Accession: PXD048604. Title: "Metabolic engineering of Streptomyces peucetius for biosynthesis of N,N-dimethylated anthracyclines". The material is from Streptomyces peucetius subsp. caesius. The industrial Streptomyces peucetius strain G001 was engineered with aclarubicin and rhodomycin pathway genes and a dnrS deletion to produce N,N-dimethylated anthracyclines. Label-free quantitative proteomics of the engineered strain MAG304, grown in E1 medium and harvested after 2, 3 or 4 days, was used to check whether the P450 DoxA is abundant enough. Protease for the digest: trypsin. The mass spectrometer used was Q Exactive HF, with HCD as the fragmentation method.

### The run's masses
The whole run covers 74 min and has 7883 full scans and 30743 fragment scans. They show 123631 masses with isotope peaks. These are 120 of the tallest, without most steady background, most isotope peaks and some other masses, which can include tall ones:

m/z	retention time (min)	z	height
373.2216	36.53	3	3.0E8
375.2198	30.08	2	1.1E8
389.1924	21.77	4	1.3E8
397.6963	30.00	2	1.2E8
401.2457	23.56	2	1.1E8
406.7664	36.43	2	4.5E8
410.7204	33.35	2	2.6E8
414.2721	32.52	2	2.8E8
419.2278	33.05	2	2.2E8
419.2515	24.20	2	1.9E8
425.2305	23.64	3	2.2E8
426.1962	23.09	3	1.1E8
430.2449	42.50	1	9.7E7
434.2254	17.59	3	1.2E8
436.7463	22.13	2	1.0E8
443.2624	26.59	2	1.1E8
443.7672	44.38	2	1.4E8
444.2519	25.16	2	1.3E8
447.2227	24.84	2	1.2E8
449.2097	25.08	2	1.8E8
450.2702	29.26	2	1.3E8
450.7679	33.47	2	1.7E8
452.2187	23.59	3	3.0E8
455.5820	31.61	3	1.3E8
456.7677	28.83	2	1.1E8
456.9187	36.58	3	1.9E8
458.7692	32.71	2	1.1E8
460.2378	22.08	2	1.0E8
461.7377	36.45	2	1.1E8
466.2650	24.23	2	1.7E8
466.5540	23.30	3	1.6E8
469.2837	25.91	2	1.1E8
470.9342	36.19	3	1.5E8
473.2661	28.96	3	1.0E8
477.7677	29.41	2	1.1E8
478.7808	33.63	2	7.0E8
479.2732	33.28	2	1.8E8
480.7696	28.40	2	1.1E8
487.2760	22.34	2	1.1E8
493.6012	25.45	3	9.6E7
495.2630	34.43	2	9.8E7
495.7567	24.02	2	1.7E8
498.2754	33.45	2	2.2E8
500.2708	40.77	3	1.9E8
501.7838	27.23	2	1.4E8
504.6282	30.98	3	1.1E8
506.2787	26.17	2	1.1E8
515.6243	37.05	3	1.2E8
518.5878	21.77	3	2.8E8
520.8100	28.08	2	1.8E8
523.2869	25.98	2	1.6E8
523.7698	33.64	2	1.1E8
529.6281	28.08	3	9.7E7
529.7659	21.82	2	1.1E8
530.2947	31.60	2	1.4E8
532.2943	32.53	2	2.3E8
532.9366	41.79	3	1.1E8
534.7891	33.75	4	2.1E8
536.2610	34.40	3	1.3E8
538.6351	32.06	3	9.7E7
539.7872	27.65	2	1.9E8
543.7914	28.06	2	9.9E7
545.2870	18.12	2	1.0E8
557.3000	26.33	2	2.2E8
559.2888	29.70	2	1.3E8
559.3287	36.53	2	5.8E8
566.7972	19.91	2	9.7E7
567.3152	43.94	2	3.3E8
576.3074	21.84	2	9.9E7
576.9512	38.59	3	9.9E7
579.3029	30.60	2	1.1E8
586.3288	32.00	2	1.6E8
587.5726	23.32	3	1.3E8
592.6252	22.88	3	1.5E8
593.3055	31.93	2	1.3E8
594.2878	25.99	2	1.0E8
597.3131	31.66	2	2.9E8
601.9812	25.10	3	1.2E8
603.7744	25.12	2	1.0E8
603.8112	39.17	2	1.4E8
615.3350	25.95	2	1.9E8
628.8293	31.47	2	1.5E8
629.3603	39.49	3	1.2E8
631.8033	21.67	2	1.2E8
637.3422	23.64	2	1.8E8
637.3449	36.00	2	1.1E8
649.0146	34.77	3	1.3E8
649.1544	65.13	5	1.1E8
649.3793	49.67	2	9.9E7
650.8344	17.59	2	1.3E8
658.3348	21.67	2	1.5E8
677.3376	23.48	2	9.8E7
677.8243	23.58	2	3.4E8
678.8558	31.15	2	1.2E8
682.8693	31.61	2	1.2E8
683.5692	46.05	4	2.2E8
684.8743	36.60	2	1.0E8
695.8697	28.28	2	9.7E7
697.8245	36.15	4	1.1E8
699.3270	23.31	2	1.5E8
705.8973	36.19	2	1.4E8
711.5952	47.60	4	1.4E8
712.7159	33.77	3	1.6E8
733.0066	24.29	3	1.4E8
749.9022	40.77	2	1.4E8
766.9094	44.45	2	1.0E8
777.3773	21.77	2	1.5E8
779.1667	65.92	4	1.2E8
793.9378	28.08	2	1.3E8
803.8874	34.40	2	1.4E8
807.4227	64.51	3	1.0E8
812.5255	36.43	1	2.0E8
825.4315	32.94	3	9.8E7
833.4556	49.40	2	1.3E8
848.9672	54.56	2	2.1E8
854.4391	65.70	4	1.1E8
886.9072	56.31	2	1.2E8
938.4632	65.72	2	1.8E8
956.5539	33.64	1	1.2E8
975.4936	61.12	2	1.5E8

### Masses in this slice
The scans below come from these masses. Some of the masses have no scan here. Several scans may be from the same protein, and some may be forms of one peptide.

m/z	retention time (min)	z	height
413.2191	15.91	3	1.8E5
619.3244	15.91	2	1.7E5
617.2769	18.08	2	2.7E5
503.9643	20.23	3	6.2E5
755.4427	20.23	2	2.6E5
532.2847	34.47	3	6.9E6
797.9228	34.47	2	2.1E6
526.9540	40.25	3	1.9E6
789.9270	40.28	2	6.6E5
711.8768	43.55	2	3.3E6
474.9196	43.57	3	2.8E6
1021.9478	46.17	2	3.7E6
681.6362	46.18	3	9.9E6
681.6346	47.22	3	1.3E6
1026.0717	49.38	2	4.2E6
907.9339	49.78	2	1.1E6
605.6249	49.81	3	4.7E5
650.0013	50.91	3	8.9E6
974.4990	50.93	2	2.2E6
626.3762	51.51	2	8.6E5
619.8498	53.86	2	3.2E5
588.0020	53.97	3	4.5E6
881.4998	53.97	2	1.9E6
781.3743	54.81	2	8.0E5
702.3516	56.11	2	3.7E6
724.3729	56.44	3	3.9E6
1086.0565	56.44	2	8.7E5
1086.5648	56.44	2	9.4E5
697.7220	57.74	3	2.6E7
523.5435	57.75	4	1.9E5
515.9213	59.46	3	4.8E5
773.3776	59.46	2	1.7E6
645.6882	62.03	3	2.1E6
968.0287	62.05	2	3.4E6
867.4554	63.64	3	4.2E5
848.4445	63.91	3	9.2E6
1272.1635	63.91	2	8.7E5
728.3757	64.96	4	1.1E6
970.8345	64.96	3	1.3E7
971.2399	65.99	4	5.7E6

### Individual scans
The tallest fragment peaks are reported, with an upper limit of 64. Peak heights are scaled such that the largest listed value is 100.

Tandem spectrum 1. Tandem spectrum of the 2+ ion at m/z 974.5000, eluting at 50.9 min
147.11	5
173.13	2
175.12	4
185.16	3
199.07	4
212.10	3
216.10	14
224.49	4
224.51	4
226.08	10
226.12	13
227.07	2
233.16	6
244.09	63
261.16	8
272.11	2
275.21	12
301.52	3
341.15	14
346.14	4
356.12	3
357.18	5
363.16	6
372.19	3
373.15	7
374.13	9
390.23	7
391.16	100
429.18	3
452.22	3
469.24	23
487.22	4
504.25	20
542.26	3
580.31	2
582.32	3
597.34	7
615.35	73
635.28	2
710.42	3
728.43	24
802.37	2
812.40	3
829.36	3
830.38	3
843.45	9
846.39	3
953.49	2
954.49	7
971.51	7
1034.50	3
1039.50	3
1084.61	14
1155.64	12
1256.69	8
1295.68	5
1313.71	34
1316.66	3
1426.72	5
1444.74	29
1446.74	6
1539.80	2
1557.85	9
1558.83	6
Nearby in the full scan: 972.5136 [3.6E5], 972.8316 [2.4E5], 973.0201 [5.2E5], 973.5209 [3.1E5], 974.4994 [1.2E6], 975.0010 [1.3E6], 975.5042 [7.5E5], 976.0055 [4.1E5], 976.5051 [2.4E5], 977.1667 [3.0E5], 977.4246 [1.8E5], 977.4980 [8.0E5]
Putative peptide: NEFLMGTALQDLPQDKK - 99%
From: Adenylyltransferase/sulfurtransferase MoeZ (moeZ, A0ABY6IB72)
Assigned peaks: y1 = 147.11 | a2 = 216.10 | b2-H2O = 226.08 | PQ internal = 226.12 | b2-NH3 = 227.07 | FL-CO internal = 233.16 | b2 = 244.09 | FL internal = 261.16 | y2 = 275.21 | PQD internal = 341.15 | LQD internal = 357.18 | a3 = 363.16 | QDK internal = 372.19 | b3-H2O = 373.15 | b3-NH3 = 374.13 | y3 = 390.23 | b3 = 391.16 | PQDK internal = 469.24 | b4-NH3 = 487.22 | b4 = 504.25 | y5-H2O = 597.34 | y5 = 615.35 | b5 = 635.28 | y6-H2O = 710.42 | y6 = 728.43 | y7 = 843.45 | b8-H2O = 846.39 | y8-NH3 = 954.49 | y8 = 971.51 | y9 = 1084.61 | y10 = 1155.64 | y11 = 1256.69 | y12 = 1313.71 | y13 = 1444.74

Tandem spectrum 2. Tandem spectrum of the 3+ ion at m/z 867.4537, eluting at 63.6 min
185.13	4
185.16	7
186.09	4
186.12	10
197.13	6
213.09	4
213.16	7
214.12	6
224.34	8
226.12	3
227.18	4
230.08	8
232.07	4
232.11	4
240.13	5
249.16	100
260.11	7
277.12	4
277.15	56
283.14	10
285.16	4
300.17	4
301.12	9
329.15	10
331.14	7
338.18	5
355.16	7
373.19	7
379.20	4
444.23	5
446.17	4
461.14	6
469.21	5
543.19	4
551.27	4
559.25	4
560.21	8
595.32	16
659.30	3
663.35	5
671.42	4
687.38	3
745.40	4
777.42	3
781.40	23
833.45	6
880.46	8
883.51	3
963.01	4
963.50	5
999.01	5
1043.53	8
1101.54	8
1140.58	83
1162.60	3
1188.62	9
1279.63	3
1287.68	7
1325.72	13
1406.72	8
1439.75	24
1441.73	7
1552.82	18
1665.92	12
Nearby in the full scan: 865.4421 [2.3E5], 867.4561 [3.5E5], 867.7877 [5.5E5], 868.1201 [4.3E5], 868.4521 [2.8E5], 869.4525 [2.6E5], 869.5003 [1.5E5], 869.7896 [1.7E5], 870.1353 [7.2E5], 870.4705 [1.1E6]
Putative peptide: YLVNDAC(cam)VLLNK(cam)PYVWGSIYR - 90%
From: Adenylyltransferase/sulfurtransferase MoeZ (moeZ, A0ABY6IB72)
Assigned peaks: LV-CO internal = 185.16 | VN-CO internal = 186.12 | LV internal = 213.16 | VN internal = 214.12 | LL internal = 227.18 | ND internal = 230.08 | AC(cam) internal = 232.07 | C(cam)V-CO internal = 232.11 | a2 = 249.16 | C(cam)V internal = 260.11 | b2 = 277.15 | NK(cam) internal = 300.17 | NDA internal = 301.12 | VND internal = 329.15 | AC(cam)V internal = 331.14 | y2 = 338.18 | C(cam)VL internal = 373.19 | AC(cam)VL internal = 444.23 | DAC(cam)V internal = 446.17 | NDAC(cam) internal = 461.14 | y5 = 595.32 | b6-NH3 = 659.30 | y10 2+ = 663.35 | y6 = 781.40 | y13 2+ = 833.45 | y7 = 880.46 | y15 2+ = 963.01 | y15 2+ 13C = 963.50 | y8 = 1043.53 | y9 = 1140.58 | y19 2+ = 1162.60 | y10 = 1325.72 | y11 = 1439.75 | y12 = 1552.82 | y13 = 1665.92

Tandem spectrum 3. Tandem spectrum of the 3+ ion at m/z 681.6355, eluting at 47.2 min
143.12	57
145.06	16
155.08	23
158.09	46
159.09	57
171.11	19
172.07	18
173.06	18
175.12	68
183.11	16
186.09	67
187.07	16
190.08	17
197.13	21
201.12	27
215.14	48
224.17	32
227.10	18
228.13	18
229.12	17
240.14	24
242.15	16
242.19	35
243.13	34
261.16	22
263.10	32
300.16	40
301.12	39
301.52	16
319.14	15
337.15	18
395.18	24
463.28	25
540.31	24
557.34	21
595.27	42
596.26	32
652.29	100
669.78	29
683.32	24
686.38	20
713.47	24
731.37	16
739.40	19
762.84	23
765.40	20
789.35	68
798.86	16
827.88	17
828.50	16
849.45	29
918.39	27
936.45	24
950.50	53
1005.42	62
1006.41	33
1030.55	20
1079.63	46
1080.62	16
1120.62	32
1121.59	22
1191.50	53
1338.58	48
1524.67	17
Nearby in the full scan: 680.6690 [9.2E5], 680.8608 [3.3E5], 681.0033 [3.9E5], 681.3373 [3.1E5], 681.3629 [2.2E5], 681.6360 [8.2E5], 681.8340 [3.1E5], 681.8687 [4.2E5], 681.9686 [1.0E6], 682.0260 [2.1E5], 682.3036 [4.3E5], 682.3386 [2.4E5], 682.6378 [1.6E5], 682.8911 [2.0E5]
Putative peptide: FDGQASVFWSEHGPC(cam)YR - 99%
From: Adenylyltransferase/sulfurtransferase MoeZ (moeZ, A0ABY6IB72)
Assigned peaks: y1-NH3 = 158.09 | immonium W = 159.09 | y1 = 175.12 | b2 = 263.10 | DGQ internal = 301.12 | y6 2+ = 395.18 | y4 = 595.27 | y9 2+ = 596.26 | y5 = 652.29 | y10 2+ = 669.78 | y12 2+ = 762.84 | y6 = 789.35 | y7 = 918.39 | y8 = 1005.42 | y9 = 1191.50 | y10 = 1338.58 | y12 = 1524.67

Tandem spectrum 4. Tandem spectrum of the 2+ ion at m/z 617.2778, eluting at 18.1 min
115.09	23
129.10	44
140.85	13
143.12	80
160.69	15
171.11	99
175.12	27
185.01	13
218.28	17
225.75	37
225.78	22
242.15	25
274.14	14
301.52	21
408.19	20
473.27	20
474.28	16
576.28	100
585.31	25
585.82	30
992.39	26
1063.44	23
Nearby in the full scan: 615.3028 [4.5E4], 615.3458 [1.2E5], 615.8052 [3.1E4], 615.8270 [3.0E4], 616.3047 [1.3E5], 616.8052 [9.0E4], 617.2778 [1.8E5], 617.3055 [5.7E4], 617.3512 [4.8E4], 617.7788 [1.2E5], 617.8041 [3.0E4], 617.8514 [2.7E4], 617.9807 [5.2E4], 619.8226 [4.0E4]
Putative peptide: VAAGEDDPAC(cam)TK - 80% / other - 20%
Assigned peaks: y1-H2O = 129.10 | a2 = 143.12 | b2 = 171.11 | b3 = 242.15 | y3 = 408.19 | y5 = 576.28 | y10 = 1063.44

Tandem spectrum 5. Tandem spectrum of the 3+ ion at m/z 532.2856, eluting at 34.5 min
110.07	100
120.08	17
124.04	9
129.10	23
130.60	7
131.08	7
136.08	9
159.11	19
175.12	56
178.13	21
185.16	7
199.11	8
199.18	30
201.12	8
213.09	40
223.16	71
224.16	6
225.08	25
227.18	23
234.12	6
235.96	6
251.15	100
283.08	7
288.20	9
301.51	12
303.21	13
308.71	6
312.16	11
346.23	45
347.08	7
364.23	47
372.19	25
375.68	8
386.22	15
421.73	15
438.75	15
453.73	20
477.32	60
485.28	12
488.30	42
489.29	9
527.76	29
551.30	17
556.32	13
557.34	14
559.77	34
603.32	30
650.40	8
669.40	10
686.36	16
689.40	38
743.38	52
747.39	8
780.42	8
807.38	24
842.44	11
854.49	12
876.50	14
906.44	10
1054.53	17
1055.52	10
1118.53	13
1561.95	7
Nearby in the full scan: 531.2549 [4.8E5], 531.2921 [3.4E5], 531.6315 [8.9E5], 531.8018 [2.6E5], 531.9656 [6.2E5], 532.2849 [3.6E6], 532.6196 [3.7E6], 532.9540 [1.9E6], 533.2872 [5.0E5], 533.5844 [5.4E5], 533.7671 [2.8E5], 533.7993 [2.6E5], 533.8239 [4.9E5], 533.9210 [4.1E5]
Putative peptide: HLIIPDVGM(ox)DGQKR - 99%
From: Adenylyltransferase/sulfurtransferase MoeZ (moeZ, A0ABY6IB72)
Assigned peaks: immonium H = 110.07 | y1 = 175.12 | LI-CO internal = 199.18 | PD internal = 213.09 | a2 = 223.16 | LI internal = 227.18 | b2 = 251.15 | y2 = 303.21 | b3-H2O = 346.23 | b3 = 364.23 | y6 2+ = 375.68 | y8-CH4SO 2+ = 421.73 | y8 2+ = 453.73 | b4 = 477.32 | y4 = 488.30 | y10-CH4SO 2+ = 527.76 | y10 2+ = 559.77 | y5 = 603.32 | y6-CH4SO = 686.36 | b6 = 689.40 | y7-CH4SO = 743.38 | y7 = 807.38 | y8 = 906.44 | y10-CH4SO = 1054.53 | y10 = 1118.53

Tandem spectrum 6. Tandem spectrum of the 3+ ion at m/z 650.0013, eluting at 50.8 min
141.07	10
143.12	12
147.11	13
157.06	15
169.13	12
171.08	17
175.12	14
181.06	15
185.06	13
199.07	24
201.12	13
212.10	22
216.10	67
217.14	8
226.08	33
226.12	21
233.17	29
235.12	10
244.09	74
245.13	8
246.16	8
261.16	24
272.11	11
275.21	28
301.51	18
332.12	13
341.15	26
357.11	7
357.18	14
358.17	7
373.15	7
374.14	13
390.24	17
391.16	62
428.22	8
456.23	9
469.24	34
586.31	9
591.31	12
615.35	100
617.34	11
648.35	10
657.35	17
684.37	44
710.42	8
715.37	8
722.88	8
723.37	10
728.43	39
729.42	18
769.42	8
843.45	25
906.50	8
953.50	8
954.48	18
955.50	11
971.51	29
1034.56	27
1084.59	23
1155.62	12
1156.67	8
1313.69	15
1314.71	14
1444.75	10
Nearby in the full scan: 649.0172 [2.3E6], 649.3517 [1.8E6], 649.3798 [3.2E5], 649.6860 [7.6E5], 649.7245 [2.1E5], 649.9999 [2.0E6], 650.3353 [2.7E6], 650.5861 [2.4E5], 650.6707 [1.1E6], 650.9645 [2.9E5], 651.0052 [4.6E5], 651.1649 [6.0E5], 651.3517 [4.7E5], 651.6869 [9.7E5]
The same neutral mass as scan 1, at another charge and at about the same time. Shared peaks include that scan's y5, y6, y7, y8, y9, y10, y12 and y13.
Putative peptide: NEFLMGTALQDLPQDKK - 99%
From: Adenylyltransferase/sulfurtransferase MoeZ (moeZ, A0ABY6IB72)
Assigned peaks: y1 = 147.11 | a2 = 216.10 | b2-H2O = 226.08 | PQ internal = 226.12 | FL-CO internal = 233.17 | b2 = 244.09 | LM internal = 245.13 | FL internal = 261.16 | y2 = 275.21 | PQD internal = 341.15 | LQD internal = 357.18 | b3-H2O = 373.15 | b3-NH3 = 374.14 | y3 = 390.24 | b3 = 391.16 | PQDK internal = 469.24 | y5 = 615.35 | y12-H2O 2+ = 648.35 | y12 2+ = 657.35 | y6-H2O = 710.42 | y13 2+ = 722.88 | y13 2+ 13C = 723.37 | y6 = 728.43 | y7 = 843.45 | y8-H2O = 953.50 | y8-NH3 = 954.48 | y8 = 971.51 | y9 = 1084.59 | y10 = 1155.62 | y12 = 1313.69 | y13 = 1444.75

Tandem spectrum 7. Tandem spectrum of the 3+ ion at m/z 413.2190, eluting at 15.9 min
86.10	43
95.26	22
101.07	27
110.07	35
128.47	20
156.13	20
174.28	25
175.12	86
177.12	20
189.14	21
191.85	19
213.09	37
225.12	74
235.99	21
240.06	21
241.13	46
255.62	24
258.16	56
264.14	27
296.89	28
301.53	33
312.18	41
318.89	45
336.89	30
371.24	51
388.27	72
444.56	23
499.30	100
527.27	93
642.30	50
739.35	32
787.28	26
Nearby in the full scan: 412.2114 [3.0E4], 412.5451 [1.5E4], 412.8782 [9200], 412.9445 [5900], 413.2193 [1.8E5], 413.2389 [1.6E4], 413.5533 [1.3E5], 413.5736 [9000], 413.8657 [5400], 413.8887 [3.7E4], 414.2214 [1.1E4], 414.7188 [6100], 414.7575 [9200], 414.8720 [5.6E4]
Putative peptide: TRLQPDTNHR - 99%
Assigned peaks: immonium L/I = 86.10 | immonium Q = 101.07 | immonium H = 110.07 | y1 = 175.12 | b3-H2O 2+ = 177.12 | PD internal = 213.09 | b2-NH3 = 241.13 | y4-NH3 2+ = 255.62 | b2 = 258.16 | y4 2+ = 264.14 | y2 = 312.18 | b3 = 371.24 | b4 = 499.30 | y4 = 527.27 | y5 = 642.30 | y6 = 739.35

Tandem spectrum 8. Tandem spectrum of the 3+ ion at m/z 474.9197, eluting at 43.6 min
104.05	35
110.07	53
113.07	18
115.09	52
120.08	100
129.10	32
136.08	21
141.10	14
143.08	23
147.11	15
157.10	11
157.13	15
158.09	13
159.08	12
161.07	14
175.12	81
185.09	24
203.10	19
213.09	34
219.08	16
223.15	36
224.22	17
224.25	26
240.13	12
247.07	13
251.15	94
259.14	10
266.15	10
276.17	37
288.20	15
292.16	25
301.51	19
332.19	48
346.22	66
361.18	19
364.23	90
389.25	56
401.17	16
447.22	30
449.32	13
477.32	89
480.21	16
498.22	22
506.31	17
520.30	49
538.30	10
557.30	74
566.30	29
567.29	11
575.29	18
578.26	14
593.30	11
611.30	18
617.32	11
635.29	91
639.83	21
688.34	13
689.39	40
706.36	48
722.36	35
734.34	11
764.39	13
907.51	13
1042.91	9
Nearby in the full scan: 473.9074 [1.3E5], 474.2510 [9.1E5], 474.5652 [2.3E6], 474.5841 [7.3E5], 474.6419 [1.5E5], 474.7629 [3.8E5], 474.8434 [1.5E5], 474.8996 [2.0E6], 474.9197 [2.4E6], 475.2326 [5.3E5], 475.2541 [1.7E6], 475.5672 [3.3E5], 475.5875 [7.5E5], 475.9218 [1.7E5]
Against scan 5, this peptide measures about 172.10 Da lighter. Recurring here: that scan's b2, b3, b4 and b6. Moved by the same mass: scan 5's y7 to 635.29 (y6 here), y8 to 734.34 (y7 here).
Putative peptide: HLIIPDVGMDGQK - 99%
From: Adenylyltransferase/sulfurtransferase MoeZ (moeZ, A0ABY6IB72)
Assigned peaks: immonium M = 104.05 | immonium H = 110.07 | y1-H2O = 129.10 | y1 = 147.11 | a2 = 223.15 | b2 = 251.15 | y3 = 332.19 | b3-H2O = 346.22 | b3 = 364.23 | y4 = 447.22 | a4 = 449.32 | b4 = 477.32 | y5 = 578.26 | y6 = 635.29 | b6 = 689.39 | y7 = 734.34

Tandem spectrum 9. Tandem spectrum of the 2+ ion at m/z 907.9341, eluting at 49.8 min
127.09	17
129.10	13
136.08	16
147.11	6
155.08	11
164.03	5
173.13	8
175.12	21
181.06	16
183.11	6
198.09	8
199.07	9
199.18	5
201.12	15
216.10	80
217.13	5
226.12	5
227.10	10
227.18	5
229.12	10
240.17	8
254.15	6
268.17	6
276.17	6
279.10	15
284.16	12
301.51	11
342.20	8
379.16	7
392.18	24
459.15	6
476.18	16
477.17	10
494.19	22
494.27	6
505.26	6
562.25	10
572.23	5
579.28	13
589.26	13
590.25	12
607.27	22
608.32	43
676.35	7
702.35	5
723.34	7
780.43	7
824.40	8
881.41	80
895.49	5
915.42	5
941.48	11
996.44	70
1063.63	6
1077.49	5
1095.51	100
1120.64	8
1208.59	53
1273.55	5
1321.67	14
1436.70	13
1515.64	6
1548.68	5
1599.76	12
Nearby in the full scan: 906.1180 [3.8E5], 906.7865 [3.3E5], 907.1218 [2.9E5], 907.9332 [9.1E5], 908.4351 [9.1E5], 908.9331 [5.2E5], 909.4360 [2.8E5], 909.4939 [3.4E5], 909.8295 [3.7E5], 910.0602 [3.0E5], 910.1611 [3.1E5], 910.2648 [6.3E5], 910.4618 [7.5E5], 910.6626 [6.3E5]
Putative peptide: SQYDLIVDGTDNFATR - 99%
From: Adenylyltransferase/sulfurtransferase MoeZ (moeZ, A0ABY6IB72)
Assigned peaks: immonium Y = 136.08 | y1 = 175.12 | b2-H2O = 198.09 | b2-NH3 = 199.07 | LI-CO internal = 199.18 | DL-CO internal = 201.12 | b2 = 216.10 | LI internal = 227.18 | DL internal = 229.12 | y2 = 276.17 | YD internal = 279.10 | DLI internal = 342.20 | b3 = 379.16 | YDL internal = 392.18 | b4-H2O = 476.18 | b4-NH3 = 477.17 | b4 = 494.19 | y4 = 494.27 | YDLI internal = 505.26 | a5 = 579.28 | b5-H2O = 589.26 | b5 = 607.27 | y5 = 608.32 | b6-H2O = 702.35 | y6 = 723.34 | y7 = 824.40 | y8 = 881.41 | y9 = 996.44 | y10-H2O = 1077.49 | y10 = 1095.51 | y11 = 1208.59 | y12 = 1321.67 | y13 = 1436.70 | y14 = 1599.76

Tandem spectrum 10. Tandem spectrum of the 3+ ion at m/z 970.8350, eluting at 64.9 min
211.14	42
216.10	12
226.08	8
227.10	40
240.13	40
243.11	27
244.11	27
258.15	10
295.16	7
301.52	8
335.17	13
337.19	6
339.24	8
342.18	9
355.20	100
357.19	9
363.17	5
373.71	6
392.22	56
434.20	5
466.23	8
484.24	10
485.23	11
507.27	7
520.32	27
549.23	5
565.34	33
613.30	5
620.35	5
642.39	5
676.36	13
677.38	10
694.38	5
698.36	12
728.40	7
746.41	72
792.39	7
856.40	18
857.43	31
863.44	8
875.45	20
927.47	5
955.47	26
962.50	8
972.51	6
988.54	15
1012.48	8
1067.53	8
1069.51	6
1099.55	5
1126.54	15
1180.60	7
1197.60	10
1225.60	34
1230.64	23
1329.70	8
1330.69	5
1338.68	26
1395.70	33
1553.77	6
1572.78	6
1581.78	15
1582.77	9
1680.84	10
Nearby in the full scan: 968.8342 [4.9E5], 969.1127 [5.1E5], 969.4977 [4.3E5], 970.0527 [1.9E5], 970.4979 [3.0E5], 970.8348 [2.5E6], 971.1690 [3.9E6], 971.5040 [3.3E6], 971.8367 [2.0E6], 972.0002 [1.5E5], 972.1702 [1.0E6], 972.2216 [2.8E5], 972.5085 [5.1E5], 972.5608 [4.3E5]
Putative peptide: SAGFADAVHVGGGVIGWVNQIEPEKPIY - 99%
From: Adenylyltransferase/sulfurtransferase MoeZ (moeZ, A0ABY6IB72)
Assigned peaks: PI internal = 211.14 | b3 = 216.10 | EP internal = 227.10 | EK-H2O internal = 240.13 | NQ internal = 243.11 | GW internal = 244.11 | EK internal = 258.15 | y2 = 295.16 | a4 = 335.17 | PEK-H2O internal = 337.19 | KPI internal = 339.24 | VNQ internal = 342.18 | PEK internal = 355.20 | IGW internal = 357.19 | b4 = 363.17 | y6 2+ = 373.71 | y3 = 392.22 | b5 = 434.20 | EPEK internal = 484.24 | NQIE internal = 485.23 | y4 = 520.32 | b6 = 549.23 | PEKPI internal = 565.34 | b14 2+ = 613.30 | b16 2+ = 698.36 | y6-H2O = 728.40 | y6 = 746.41 | b9 = 856.40 | y7-H2O = 857.43 | y7 = 875.45 | a10 = 927.47 | b10 = 955.47 | y8 = 988.54 | b11 = 1012.48 | b12 = 1069.51 | y9-NH3 = 1099.55 | b13 = 1126.54 | a14 = 1197.60 | b14 = 1225.60 | y10 = 1230.64 | y11 = 1329.70 | b15 = 1338.68 | b16 = 1395.70 | y13 = 1572.78 | b17 = 1581.78 | b18 = 1680.84

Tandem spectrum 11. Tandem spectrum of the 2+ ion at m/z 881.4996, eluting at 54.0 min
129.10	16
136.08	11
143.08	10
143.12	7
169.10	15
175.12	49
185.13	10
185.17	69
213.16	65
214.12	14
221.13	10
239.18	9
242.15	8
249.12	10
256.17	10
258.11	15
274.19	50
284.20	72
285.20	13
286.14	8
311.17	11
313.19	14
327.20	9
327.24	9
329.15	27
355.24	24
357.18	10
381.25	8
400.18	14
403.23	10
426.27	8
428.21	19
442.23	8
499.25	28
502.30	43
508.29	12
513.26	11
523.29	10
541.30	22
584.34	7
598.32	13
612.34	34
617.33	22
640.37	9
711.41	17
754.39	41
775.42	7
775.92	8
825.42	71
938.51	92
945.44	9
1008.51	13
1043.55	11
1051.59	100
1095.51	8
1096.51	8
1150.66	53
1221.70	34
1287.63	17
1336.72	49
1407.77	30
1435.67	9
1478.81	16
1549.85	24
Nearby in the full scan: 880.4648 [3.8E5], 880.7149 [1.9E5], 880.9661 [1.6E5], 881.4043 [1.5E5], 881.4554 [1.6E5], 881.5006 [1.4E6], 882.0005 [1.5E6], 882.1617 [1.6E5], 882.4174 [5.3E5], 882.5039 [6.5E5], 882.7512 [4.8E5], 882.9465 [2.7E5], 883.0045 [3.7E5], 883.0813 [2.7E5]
Putative peptide: VIAAADAVILAHDVEVR - 99%
From: Fructose-specific PTS transporter subunit EIIC (OGH68_01945, A0ABY6I069)
Assigned peaks: AA internal = 143.08 | y1 = 175.12 | IA internal = 185.13 | a2 = 185.17 | b2 = 213.16 | AAA internal = 214.12 | IAA internal = 256.17 | AAD internal = 258.11 | y2 = 274.19 | b3 = 284.20 | DAV internal = 286.14 | IAAA internal = 327.20 | a4 = 327.24 | AAAD internal = 329.15 | b4 = 355.24 | ADAV internal = 357.18 | y3 = 403.23 | b5 = 426.27 | y4 = 502.30 | b6-H2O = 523.29 | b6 = 541.30 | a7 = 584.34 | b7 = 612.34 | y5 = 617.33 | b8 = 711.41 | y6 = 754.39 | y15 2+ = 775.42 | y15 2+ 13C = 775.92 | y7 = 825.42 | y8 = 938.51 | y9 = 1051.59 | y10 = 1150.66 | y11 = 1221.70 | y12 = 1336.72 | y13 = 1407.77 | y14 = 1478.81 | y15 = 1549.85

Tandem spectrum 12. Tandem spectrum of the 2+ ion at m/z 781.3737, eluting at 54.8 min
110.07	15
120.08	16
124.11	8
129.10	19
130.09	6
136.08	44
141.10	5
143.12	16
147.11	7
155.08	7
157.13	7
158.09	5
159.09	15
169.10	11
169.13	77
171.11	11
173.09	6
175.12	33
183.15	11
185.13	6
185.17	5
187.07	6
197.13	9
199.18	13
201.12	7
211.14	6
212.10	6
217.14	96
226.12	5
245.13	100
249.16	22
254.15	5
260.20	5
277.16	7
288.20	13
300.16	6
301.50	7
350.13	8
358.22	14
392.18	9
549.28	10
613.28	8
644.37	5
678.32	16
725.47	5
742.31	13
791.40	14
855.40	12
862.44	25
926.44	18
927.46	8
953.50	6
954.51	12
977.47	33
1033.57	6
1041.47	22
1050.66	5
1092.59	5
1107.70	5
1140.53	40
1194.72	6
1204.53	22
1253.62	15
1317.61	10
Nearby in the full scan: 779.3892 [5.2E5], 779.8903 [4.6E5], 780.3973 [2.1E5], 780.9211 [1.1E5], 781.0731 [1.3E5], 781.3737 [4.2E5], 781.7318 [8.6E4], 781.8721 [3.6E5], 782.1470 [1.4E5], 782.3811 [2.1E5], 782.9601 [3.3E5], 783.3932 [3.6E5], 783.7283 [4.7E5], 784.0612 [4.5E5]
Putative peptide: LMIYDALEM(ox)QYR - 99%
From: Adenylyltransferase/sulfurtransferase MoeZ (moeZ, A0ABY6IB72)
Assigned peaks: immonium Y = 136.08 | y1-NH3 = 158.09 | y1 = 175.12 | a2 = 217.14 | b2 = 245.13 | DAL internal = 300.16 | YDA internal = 350.13 | b3 = 358.22 | IYD internal = 392.18 | y4-CH4SO = 549.28 | y4 = 613.28 | y5-CH4SO = 678.32 | y5 = 742.31 | y6-CH4SO = 791.40 | y6 = 855.40 | y7-CH4SO = 862.44 | y7 = 926.44 | y8-CH4SO = 977.47 | y8 = 1041.47 | y9-CH4SO = 1140.53 | y9 = 1204.53 | y10 = 1317.61

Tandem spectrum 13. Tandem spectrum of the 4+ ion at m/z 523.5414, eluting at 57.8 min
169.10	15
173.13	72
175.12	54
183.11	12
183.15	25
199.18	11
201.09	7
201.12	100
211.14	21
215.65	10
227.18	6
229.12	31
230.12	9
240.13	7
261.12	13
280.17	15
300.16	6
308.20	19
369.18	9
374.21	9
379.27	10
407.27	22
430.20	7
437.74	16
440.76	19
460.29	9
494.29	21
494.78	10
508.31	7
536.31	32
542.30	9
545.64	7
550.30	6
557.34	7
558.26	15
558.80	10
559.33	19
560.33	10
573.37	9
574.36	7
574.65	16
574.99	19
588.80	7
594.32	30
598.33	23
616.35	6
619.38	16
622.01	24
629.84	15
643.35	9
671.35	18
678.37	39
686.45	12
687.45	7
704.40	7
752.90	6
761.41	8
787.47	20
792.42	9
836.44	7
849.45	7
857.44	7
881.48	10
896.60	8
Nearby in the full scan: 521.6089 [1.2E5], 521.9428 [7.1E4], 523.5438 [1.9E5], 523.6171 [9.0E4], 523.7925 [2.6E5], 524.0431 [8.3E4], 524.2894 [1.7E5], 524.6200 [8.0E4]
Putative peptide: SLPPLVEPAAELTVDEVRR - 99%
From: Adenylyltransferase/sulfurtransferase MoeZ (moeZ, A0ABY6IB72)
Assigned peaks: PA internal = 169.10 | a2 = 173.13 | y1 = 175.12 | b2-H2O = 183.11 | LP-CO internal = 183.15 | AE internal = 201.09 | b2 = 201.12 | LP internal = 211.14 | y3 2+ = 215.65 | VE internal = 229.12 | PAA internal = 240.13 | y4 2+ = 280.17 | LPP internal = 308.20 | EPAA internal = 369.18 | PPLV internal = 407.27 | y7 2+ = 437.74 | y8 2+ = 494.29 | b5 = 508.31 | PPLVE internal = 536.31 | y9 2+ = 558.80 | y4 = 559.33 | y10 2+ = 594.32 | y11 2+ = 629.84 | y12 2+ = 678.37 | y14 2+ = 792.42 | y7-NH3 = 857.44

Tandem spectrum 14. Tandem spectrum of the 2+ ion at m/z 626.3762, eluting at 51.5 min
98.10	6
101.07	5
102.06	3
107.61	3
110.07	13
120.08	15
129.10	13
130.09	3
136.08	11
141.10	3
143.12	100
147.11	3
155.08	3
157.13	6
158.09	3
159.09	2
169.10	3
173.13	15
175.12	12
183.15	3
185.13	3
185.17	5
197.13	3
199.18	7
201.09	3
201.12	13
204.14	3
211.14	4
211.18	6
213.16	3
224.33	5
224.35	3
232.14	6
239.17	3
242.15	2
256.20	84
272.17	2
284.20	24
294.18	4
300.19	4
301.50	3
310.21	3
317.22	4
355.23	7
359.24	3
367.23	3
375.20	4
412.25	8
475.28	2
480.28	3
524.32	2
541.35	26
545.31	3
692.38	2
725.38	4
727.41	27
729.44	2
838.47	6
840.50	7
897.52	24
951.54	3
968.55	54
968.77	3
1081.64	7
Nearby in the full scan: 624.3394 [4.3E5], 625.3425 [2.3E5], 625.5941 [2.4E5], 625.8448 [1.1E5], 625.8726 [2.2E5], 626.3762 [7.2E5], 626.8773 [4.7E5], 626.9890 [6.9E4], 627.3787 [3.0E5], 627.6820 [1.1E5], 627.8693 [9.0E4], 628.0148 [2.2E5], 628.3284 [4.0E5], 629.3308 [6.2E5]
Putative peptide: (cam)-LLAGIGEPLVGR - 85% / other - 15%
From: Adenylyltransferase/sulfurtransferase MoeZ (moeZ, A0ABY6IB72)
Assigned peaks: immonium E = 102.06 | a1 = 143.12 | LA-CO internal = 157.13 | y1-NH3 = 158.09 | y1 = 175.12 | PL-CO internal = 183.15 | LA internal = 185.13 | LV-CO internal = 185.17 | PL internal = 211.14 | LV internal = 213.16 | y2 = 232.14 | LAG internal = 242.15 | a2 = 256.20 | b2 = 284.20 | PLV internal = 310.21 | b3 = 355.23 | PLVG internal = 367.23 | b4 = 412.25 | y5-NH3 = 524.32 | y5 = 541.35 | y7 = 727.41 | y8 = 840.50 | y9 = 897.52 | y10 = 968.55 | y11 = 1081.64

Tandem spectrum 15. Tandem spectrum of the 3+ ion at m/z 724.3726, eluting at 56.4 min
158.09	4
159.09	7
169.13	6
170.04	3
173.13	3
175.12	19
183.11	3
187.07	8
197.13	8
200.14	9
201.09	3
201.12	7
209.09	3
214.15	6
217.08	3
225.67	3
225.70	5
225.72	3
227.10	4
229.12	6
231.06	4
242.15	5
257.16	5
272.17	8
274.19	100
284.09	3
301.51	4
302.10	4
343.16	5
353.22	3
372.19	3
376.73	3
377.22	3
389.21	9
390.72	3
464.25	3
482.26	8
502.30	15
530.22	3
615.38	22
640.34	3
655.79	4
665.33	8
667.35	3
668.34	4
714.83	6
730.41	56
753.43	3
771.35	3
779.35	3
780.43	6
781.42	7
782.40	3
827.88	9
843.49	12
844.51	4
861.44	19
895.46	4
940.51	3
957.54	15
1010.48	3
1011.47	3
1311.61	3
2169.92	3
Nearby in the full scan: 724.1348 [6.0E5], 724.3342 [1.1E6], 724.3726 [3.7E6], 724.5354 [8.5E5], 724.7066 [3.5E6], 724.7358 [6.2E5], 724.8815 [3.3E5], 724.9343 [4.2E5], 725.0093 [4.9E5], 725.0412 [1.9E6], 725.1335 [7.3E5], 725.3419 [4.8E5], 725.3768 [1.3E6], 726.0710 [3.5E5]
Putative peptide: QLKEWIDDGENIDIIDVR - 99%
From: Adenylyltransferase/sulfurtransferase MoeZ (moeZ, A0ABY6IB72)
Assigned peaks: y1-NH3 = 158.09 | immonium W = 159.09 | y1 = 175.12 | GE internal = 187.07 | ID-CO internal = 201.12 | a2 = 214.15 | ID internal = 229.12 | DD internal = 231.06 | b2 = 242.15 | y2-NH3 = 257.16 | y2 = 274.19 | DGE-H2O internal = 284.09 | DGE internal = 302.10 | NID internal = 343.16 | b3-NH3 = 353.22 | y3-NH3 = 372.19 | y3 = 389.21 | b6-H2O 2+ = 390.72 | b4-NH3 = 482.26 | y4 = 502.30 | WIDD internal = 530.22 | y5 = 615.38 | b11-H2O 2+ = 655.79 | b5-H2O = 667.35 | b5-NH3 = 668.34 | y6 = 730.41 | b6-H2O = 780.43 | b6-NH3 = 781.42 | y7 = 843.49 | b7-H2O = 895.46 | y8-NH3 = 940.51 | y8 = 957.54 | b8-H2O = 1010.48 | b8-NH3 = 1011.47 | b11-NH3 = 1311.61

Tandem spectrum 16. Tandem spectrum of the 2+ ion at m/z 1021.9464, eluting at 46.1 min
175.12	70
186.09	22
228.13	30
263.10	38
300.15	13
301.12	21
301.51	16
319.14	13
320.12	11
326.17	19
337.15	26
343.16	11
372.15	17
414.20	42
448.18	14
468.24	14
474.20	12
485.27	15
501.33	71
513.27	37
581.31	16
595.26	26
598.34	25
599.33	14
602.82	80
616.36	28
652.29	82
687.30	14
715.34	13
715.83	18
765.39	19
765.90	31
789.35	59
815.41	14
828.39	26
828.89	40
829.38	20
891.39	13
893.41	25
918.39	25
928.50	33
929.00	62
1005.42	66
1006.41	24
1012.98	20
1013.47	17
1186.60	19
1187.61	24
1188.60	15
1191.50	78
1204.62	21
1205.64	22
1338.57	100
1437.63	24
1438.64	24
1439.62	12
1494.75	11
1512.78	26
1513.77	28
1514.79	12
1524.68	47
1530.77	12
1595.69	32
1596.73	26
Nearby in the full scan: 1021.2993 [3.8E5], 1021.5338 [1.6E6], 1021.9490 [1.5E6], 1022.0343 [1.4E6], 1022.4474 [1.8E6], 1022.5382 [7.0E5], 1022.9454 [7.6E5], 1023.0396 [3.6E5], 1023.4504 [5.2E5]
The same neutral mass as scan 3, at another charge. Shared peaks include scan 3's y4, y5, y6, y7, y8, y9, y10 and y12.
Putative peptide: FDGQASVFWSEHGPC(cam)YR - 99%
From: Adenylyltransferase/sulfurtransferase MoeZ (moeZ, A0ABY6IB72)
Assigned peaks: y1 = 175.12 | b2 = 263.10 | DGQ internal = 301.12 | b3 = 320.12 | DGQA internal = 372.15 | b4 = 448.18 | y4 = 595.26 | y5 = 652.29 | b7-H2O = 687.30 | y6 = 789.35 | y7 = 918.39 | y8 = 1005.42 | y9 = 1191.50 | y10 = 1338.57 | y11 = 1437.63 | y11 13C = 1438.64 | y12 = 1524.68 | y13 = 1595.69

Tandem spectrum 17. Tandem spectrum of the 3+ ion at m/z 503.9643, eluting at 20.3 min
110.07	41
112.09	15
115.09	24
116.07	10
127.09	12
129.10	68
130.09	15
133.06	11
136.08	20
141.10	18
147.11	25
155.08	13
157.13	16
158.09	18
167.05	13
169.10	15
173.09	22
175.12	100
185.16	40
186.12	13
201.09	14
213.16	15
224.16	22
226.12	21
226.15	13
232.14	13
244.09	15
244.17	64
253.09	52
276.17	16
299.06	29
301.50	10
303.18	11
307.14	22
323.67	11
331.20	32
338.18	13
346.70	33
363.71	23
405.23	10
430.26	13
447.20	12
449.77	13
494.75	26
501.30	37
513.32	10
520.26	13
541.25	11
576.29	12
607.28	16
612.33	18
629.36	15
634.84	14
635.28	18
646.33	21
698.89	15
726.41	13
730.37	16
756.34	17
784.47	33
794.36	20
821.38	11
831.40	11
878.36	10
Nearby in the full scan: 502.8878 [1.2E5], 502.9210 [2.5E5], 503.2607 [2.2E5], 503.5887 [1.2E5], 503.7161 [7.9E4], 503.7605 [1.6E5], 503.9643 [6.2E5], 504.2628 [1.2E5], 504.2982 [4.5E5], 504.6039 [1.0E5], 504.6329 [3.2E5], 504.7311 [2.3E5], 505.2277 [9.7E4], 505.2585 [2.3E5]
Putative peptide: IKRVETGPQAVSPK - 99%
Assigned peaks: immonium R-NH3 = 112.09 | y1-H2O = 129.10 | y1-NH3 = 130.09 | y1 = 147.11 | y2-H2O = 226.15 | y2 = 244.17 | y3 = 331.20 | y7 2+ = 363.71 | y4 = 430.26 | y5 = 501.30 | KRVE internal = 513.32 | y6-NH3 = 612.33 | y6 = 629.36 | y12 2+ = 634.84 | y13 2+ = 698.89 | y7 = 726.41 | b7 = 784.47

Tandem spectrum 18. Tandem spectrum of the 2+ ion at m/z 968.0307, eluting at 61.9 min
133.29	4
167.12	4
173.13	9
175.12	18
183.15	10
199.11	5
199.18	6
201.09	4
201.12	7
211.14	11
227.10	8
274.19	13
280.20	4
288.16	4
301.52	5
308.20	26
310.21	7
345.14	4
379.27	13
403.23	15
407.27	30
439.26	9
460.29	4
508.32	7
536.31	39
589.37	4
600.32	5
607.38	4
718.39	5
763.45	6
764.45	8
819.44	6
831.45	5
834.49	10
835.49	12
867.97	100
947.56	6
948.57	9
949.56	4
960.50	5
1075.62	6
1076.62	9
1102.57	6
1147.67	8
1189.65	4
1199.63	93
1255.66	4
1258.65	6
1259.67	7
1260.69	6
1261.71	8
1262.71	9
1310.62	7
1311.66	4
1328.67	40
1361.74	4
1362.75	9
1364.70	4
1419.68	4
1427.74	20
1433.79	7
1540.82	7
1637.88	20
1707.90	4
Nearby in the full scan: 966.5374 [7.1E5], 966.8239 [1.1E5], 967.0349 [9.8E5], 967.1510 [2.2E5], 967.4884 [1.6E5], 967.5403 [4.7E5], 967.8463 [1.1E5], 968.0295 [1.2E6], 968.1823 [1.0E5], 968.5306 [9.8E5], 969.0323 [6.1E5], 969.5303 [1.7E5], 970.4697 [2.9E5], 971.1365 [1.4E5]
Relative to scan 13, this peptide measures about 156.09 Da lighter. The peaks in common include that scan's b2, b5 and y1. Moved by the same mass, divided by the ion's charge: scan 13's y12 2+ to 600.32 (y11 2+ here).
Putative peptide: SLPPLVEPAAELTVDEVR - 99%
From: Adenylyltransferase/sulfurtransferase MoeZ (moeZ, A0ABY6IB72)
Assigned peaks: a2 = 173.13 | y1 = 175.12 | LP-CO internal = 183.15 | EP-CO internal = 199.11 | AE internal = 201.09 | b2 = 201.12 | LP internal = 211.14 | EP internal = 227.10 | y2 = 274.19 | LPP internal = 308.20 | PLV internal = 310.21 | y3 = 403.23 | PPLV internal = 407.27 | PLVE internal = 439.26 | b5 = 508.32 | PPLVE internal = 536.31 | b6-H2O = 589.37 | y11 2+ = 600.32 | b6 = 607.38 | y15 2+ = 819.44 | y7 = 831.45 | y16 2+ = 867.97 | y8 = 960.50 | y10 = 1102.57 | y11 = 1199.63 | y12 = 1328.67 | y13 = 1427.74 | y14 = 1540.82 | y15 = 1637.88

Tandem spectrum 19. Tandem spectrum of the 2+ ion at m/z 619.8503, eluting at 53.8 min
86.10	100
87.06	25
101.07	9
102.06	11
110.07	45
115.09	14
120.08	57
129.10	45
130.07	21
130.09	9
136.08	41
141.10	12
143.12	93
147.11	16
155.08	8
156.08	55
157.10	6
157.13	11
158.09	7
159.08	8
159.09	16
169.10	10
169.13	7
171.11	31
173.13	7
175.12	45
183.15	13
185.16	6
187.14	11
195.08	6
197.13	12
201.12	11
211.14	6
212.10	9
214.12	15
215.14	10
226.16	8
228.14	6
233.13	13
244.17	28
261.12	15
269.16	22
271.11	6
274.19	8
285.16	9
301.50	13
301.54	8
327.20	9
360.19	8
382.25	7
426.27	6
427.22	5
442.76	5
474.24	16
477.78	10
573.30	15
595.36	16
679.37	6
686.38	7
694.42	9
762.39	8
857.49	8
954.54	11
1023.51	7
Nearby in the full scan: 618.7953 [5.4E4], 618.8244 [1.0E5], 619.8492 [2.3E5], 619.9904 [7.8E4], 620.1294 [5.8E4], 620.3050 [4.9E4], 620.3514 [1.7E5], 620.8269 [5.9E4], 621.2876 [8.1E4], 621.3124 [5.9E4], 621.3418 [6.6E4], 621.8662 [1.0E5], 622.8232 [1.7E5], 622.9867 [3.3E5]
Putative peptide: GINPYVNVILH - 99%
From: Adenylyltransferase/sulfurtransferase MoeZ (moeZ, A0ABY6IB72)
Assigned peaks: immonium L/I = 86.10 | immonium N = 87.06 | immonium H = 110.07 | immonium Y = 136.08 | a2 = 143.12 | y1 = 156.08 | b2 = 171.11 | NP internal = 212.10 | VN internal = 214.12 | IN internal = 228.14 | PY-CO internal = 233.13 | PY internal = 261.12 | y2 = 269.16 | b3 = 285.16 | NVI internal = 327.20 | PYV internal = 360.19 | y3 = 382.25 | VNVI internal = 426.27 | y8 2+ = 477.78 | PYVNV internal = 573.30 | y5 = 595.36 | PYVNVI internal = 686.38 | y6 = 694.42 | y7 = 857.49 | y8 = 954.54

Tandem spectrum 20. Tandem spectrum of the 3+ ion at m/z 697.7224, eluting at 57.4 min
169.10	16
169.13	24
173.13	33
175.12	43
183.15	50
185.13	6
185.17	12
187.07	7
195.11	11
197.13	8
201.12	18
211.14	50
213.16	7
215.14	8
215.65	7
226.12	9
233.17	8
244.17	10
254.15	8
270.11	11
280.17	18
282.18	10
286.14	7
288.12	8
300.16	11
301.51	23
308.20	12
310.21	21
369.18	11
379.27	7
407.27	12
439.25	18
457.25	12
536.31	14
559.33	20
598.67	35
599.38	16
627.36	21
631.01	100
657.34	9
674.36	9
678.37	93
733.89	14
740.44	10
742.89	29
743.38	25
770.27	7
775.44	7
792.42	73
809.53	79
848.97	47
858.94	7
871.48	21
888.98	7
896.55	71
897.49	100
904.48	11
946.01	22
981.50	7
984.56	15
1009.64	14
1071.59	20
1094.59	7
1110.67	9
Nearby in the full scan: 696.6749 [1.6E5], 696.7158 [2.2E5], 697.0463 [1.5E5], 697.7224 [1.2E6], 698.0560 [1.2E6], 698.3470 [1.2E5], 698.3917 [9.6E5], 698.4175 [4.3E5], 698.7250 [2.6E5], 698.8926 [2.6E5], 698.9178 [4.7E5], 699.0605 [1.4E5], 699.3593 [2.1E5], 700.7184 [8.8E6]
Same neutral mass as scan 13, at another charge and at about the same time. The peaks in common include that scan's b2, y1, y3 2+, y4, y4 2+, y12 2+ and y14 2+.
Putative peptide: SLPPLVEPAAELTVDEVRR - 99%
From: Adenylyltransferase/sulfurtransferase MoeZ (moeZ, A0ABY6IB72)
Assigned peaks: a2 = 173.13 | y1 = 175.12 | b2 = 201.12 | y3 2+ = 215.65 | y4 2+ = 280.17 | LPP internal = 308.20 | PLV internal = 310.21 | EPAA internal = 369.18 | PPLV internal = 407.27 | PLVE internal = 439.25 | PPLVE internal = 536.31 | y4 = 559.33 | y16 3+ = 598.67 | y17 3+ = 631.01 | y5-NH3 = 657.34 | y5 = 674.36 | y12 2+ = 678.37 | y13-H2O 2+ = 733.89 | y13 2+ = 742.89 | y14 2+ = 792.42 | y15 2+ = 848.97 | y16-NH3 2+ = 888.98 | y16 2+ = 897.49
Probably co-isolated: VGETLSPLPLTLR, 2+, precursor 698.42. Ions: b3 = 286.14 | y7 = 809.53 | y8 = 896.55 | y9 = 1009.64

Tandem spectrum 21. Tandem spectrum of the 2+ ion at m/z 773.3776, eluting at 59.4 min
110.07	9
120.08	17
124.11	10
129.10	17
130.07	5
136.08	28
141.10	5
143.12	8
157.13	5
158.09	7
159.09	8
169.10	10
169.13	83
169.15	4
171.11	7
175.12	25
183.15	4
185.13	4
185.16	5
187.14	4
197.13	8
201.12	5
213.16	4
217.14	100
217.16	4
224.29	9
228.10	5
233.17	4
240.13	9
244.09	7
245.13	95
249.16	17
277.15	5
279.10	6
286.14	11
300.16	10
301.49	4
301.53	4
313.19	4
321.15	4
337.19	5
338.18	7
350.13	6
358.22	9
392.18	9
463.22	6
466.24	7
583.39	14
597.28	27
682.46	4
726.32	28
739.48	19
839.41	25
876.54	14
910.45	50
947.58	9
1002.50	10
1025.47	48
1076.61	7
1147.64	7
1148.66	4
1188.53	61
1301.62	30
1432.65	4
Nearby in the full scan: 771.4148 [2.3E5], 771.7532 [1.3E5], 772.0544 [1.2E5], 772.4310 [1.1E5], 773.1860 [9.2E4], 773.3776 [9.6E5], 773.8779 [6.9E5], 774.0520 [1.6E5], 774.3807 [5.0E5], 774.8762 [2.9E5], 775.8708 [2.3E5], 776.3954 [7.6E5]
Against scan 12, this peptide measures about 15.99 Da lighter. The peaks in common include scan 12's b2, b3 and y1. Moved by the same mass: that scan's y4 to 597.28, y5 to 726.32, y6 to 839.41, y7 to 910.45, y8 to 1025.47.
Putative peptide: LMIYDALEMQYR - 99%
From: Adenylyltransferase/sulfurtransferase MoeZ (moeZ, A0ABY6IB72)
Assigned peaks: immonium Y = 136.08 | AL-CO internal = 157.13 | y1-NH3 = 158.09 | y1 = 175.12 | AL internal = 185.13 | a2 = 217.14 | b2 = 245.13 | IY-CO internal = 249.16 | IY internal = 277.15 | YD internal = 279.10 | DAL internal = 300.16 | y2-NH3 = 321.15 | y2 = 338.18 | YDA internal = 350.13 | b3 = 358.22 | IYD internal = 392.18 | IYDA internal = 463.22 | y3 = 466.24 | y4 = 597.28 | y5 = 726.32 | y6 = 839.41 | y7 = 910.45 | y8 = 1025.47 | y9 = 1188.53 | y10 = 1301.62 | y11 = 1432.65

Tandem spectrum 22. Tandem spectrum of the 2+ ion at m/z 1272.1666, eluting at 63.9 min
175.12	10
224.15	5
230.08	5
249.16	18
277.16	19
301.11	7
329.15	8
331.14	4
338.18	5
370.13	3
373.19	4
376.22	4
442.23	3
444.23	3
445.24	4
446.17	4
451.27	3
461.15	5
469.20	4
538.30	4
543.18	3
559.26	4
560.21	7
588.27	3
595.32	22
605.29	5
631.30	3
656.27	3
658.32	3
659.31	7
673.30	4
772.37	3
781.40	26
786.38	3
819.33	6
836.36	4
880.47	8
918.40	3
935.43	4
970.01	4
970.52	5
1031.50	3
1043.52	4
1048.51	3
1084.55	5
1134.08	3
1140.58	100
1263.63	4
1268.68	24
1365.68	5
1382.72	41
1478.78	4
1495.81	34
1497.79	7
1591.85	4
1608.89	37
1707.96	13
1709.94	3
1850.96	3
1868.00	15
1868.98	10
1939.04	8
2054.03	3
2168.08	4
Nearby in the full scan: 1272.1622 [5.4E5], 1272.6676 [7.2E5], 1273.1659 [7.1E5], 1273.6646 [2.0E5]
Compared with scan 2, the neutral mass is about 57.02 Da lighter. Shared peaks include scan 2's b2, y2, y5, y6, y7, y8 and y9. Shifted by that mass, divided by the ion's charge: that scan's y10 to 1268.68, y11 to 1382.72, y12 to 1495.81, y13 to 1608.89, y19 2+ to 1134.08.
Putative peptide: YLVNDAC(cam)VLLNKPYVWGSIYR - 99%
From: Adenylyltransferase/sulfurtransferase MoeZ (moeZ, A0ABY6IB72)
Assigned peaks: y1 = 175.12 | ND internal = 230.08 | a2 = 249.16 | b2 = 277.16 | NDA internal = 301.11 | VND internal = 329.15 | AC(cam)V internal = 331.14 | y2 = 338.18 | C(cam)VL internal = 373.19 | b3 = 376.22 | LVND internal = 442.23 | AC(cam)VL internal = 444.23 | DAC(cam)V internal = 446.17 | y3 = 451.27 | NDAC(cam) internal = 461.15 | y4 = 538.30 | b5-NH3 = 588.27 | y5 = 595.32 | b5 = 605.29 | b6-H2O = 658.32 | b6-NH3 = 659.31 | y6 = 781.40 | b7-NH3 = 819.33 | b7 = 836.36 | y7 = 880.47 | b8-NH3 = 918.40 | b8 = 935.43 | y16 2+ = 970.01 | b9-NH3 = 1031.50 | y8 = 1043.52 | b9 = 1048.51 | y18 2+ = 1084.55 | y19 2+ = 1134.08 | y9 = 1140.58 | prec-NH3 2+ = 1263.63 | y10 = 1268.68 | y11-NH3 = 1365.68 | y11 = 1382.72 | y12-NH3 = 1478.78 | y12 = 1495.81 | y13-NH3 = 1591.85 | y13 = 1608.89 | y14 = 1707.96 | y15-NH3 = 1850.96 | y15 = 1868.00 | y16 = 1939.04 | y17 = 2054.03 | y18 = 2168.08

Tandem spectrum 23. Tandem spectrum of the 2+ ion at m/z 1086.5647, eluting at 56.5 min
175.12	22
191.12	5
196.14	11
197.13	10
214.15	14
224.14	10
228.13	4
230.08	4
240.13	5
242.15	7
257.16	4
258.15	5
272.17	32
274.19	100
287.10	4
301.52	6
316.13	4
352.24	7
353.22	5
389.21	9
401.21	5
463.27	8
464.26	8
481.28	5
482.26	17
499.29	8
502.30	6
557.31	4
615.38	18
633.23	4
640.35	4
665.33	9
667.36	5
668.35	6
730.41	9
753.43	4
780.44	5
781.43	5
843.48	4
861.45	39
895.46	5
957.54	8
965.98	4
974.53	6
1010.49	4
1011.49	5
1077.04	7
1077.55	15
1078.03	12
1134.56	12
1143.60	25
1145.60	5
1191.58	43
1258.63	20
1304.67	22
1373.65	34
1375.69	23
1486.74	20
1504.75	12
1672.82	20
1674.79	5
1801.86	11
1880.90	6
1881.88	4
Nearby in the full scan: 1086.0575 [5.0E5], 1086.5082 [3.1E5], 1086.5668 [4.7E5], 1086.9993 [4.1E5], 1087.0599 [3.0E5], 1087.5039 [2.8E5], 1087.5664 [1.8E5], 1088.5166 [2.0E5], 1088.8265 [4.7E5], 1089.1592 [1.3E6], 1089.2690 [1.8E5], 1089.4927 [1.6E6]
Putative peptide: QLKEWIDDGENIDIIDVR selected as M+1 - 90%
From: Adenylyltransferase/sulfurtransferase MoeZ (moeZ, A0ABY6IB72)
Assigned peaks: y1 = 175.12 | a2 = 214.15 | b2-H2O = 224.14 | NI internal = 228.13 | KE-H2O internal = 240.13 | b2 = 242.15 | y2-NH3 = 257.16 | KE internal = 258.15 | y2 = 274.19 | EW internal = 316.13 | b3-H2O = 352.24 | b3-NH3 = 353.22 | y3 = 389.21 | b4-H2O = 481.28 | b4-NH3 = 482.26 | b4 = 499.29 | y4 = 502.30 | LKEW internal = 557.31 | y5 = 615.38 | b5-H2O = 667.36 | b5-NH3 = 668.35 | y6 = 730.41 | b6-H2O = 780.44 | b6-NH3 = 781.43 | b7-H2O = 895.46 | y8 = 957.54 | b8-H2O = 1010.49 | b8-NH3 = 1011.49 | prec-H2O 2+ = 1077.04 | prec-NH3 2+ = 1077.55 | y10 = 1143.60 | y11 = 1258.63 | y12 = 1373.65 | y13 = 1486.74 | y14 = 1672.82 | y15 = 1801.86 | b16-NH3 = 1880.90

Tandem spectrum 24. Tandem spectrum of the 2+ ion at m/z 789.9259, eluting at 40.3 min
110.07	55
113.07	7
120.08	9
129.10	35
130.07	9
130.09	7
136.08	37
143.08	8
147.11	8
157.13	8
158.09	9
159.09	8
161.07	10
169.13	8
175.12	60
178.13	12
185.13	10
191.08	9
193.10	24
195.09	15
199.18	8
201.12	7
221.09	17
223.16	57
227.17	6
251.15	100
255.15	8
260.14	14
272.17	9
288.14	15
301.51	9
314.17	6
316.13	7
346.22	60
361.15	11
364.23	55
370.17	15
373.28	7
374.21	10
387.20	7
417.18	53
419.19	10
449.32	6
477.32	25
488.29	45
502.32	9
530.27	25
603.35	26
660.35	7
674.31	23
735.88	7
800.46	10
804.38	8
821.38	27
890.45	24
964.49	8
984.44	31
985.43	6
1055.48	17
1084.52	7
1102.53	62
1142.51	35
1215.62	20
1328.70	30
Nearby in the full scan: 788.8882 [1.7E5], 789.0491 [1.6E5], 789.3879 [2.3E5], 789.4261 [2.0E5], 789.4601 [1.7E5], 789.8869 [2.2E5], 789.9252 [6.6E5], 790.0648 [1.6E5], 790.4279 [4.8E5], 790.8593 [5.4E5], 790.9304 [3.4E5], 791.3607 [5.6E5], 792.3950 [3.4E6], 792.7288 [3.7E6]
Compared with scan 5, the neutral mass is about 16.00 Da lighter. Recurring here: that scan's b2, b3, b4, y1 and y4. Moved by the same mass: scan 5's y8 to 890.45, y10 to 1102.53.
Putative peptide: HLIIPDVGMDGQKR - 90%
From: Adenylyltransferase/sulfurtransferase MoeZ (moeZ, A0ABY6IB72)
Assigned peaks: immonium H = 110.07 | y1-NH3 = 158.09 | y1 = 175.12 | LI-CO internal = 199.18 | a2 = 223.16 | LI internal = 227.17 | b2 = 251.15 | VGM internal = 288.14 | b3-H2O = 346.22 | b3 = 364.23 | a4 = 449.32 | b4 = 477.32 | y4 = 488.29 | y8 = 890.45 | y10-H2O = 1084.52 | y10 = 1102.53 | y11 = 1215.62 | y12 = 1328.70

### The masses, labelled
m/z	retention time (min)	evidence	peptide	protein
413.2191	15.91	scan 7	TRLQPDTNHR	-
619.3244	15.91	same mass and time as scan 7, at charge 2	TRLQPDTNHR	-
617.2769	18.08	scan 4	VAAGEDDPAC(cam)TK (uncertain)	-
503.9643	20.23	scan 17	IKRVETGPQAVSPK	-
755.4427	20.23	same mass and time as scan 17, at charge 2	IKRVETGPQAVSPK	-
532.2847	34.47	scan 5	HLIIPDVGM(ox)DGQKR	moeZ
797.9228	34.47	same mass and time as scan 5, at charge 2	HLIIPDVGM(ox)DGQKR	moeZ
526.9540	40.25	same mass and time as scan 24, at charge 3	HLIIPDVGMDGQKR	moeZ
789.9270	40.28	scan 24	HLIIPDVGMDGQKR	moeZ
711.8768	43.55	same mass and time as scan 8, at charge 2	HLIIPDVGMDGQK	moeZ
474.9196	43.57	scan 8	HLIIPDVGMDGQK	moeZ
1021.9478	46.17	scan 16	FDGQASVFWSEHGPC(cam)YR	moeZ
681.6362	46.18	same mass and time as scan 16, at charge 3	FDGQASVFWSEHGPC(cam)YR	moeZ
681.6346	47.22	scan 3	FDGQASVFWSEHGPC(cam)YR	moeZ
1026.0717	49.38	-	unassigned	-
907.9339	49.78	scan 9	SQYDLIVDGTDNFATR	moeZ
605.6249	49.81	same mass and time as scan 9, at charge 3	SQYDLIVDGTDNFATR	moeZ
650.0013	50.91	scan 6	NEFLMGTALQDLPQDKK	moeZ
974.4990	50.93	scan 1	NEFLMGTALQDLPQDKK	moeZ
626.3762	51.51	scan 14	(cam)-LLAGIGEPLVGR	moeZ
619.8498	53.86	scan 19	GINPYVNVILH	moeZ
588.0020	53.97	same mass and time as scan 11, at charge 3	VIAAADAVILAHDVEVR	Fructose-specific PTS transporter subunit EIIC (A0ABY6I069)
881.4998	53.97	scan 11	VIAAADAVILAHDVEVR	Fructose-specific PTS transporter subunit EIIC (A0ABY6I069)
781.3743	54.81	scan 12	LMIYDALEM(ox)QYR	moeZ
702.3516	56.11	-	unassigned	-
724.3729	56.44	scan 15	QLKEWIDDGENIDIIDVR	moeZ
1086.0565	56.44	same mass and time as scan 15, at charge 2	QLKEWIDDGENIDIIDVR	moeZ
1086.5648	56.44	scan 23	QLKEWIDDGENIDIIDVR selected as M+1	moeZ
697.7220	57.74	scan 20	SLPPLVEPAAELTVDEVRR	moeZ
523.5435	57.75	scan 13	SLPPLVEPAAELTVDEVRR	moeZ
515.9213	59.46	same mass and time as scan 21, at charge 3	LMIYDALEMQYR	moeZ
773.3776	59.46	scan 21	LMIYDALEMQYR	moeZ
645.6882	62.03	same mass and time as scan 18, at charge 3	SLPPLVEPAAELTVDEVR	moeZ
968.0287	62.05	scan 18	SLPPLVEPAAELTVDEVR	moeZ
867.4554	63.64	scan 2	YLVNDAC(cam)VLLNK(cam)PYVWGSIYR	moeZ
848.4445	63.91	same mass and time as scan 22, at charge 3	YLVNDAC(cam)VLLNKPYVWGSIYR	moeZ
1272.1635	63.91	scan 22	YLVNDAC(cam)VLLNKPYVWGSIYR	moeZ
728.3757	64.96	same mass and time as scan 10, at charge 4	SAGFADAVHVGGGVIGWVNQIEPEKPIY	moeZ
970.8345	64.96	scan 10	SAGFADAVHVGGGVIGWVNQIEPEKPIY	moeZ
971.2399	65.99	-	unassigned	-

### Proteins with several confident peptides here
- Scans 1, 2, 3, 5, 6, 8, 9, 10, 12, 13, 14, 15, 16, 18, 19, 20, 21, 22, 23 and 24: 13 peptides of Adenylyltransferase/sulfurtransferase MoeZ (moeZ, A0ABY6IB72). These scans cover residues 2-20, 24-37, 105-115, 129-182, 221-244, 293-310, 329-345 and 365-392 of its 392 residues.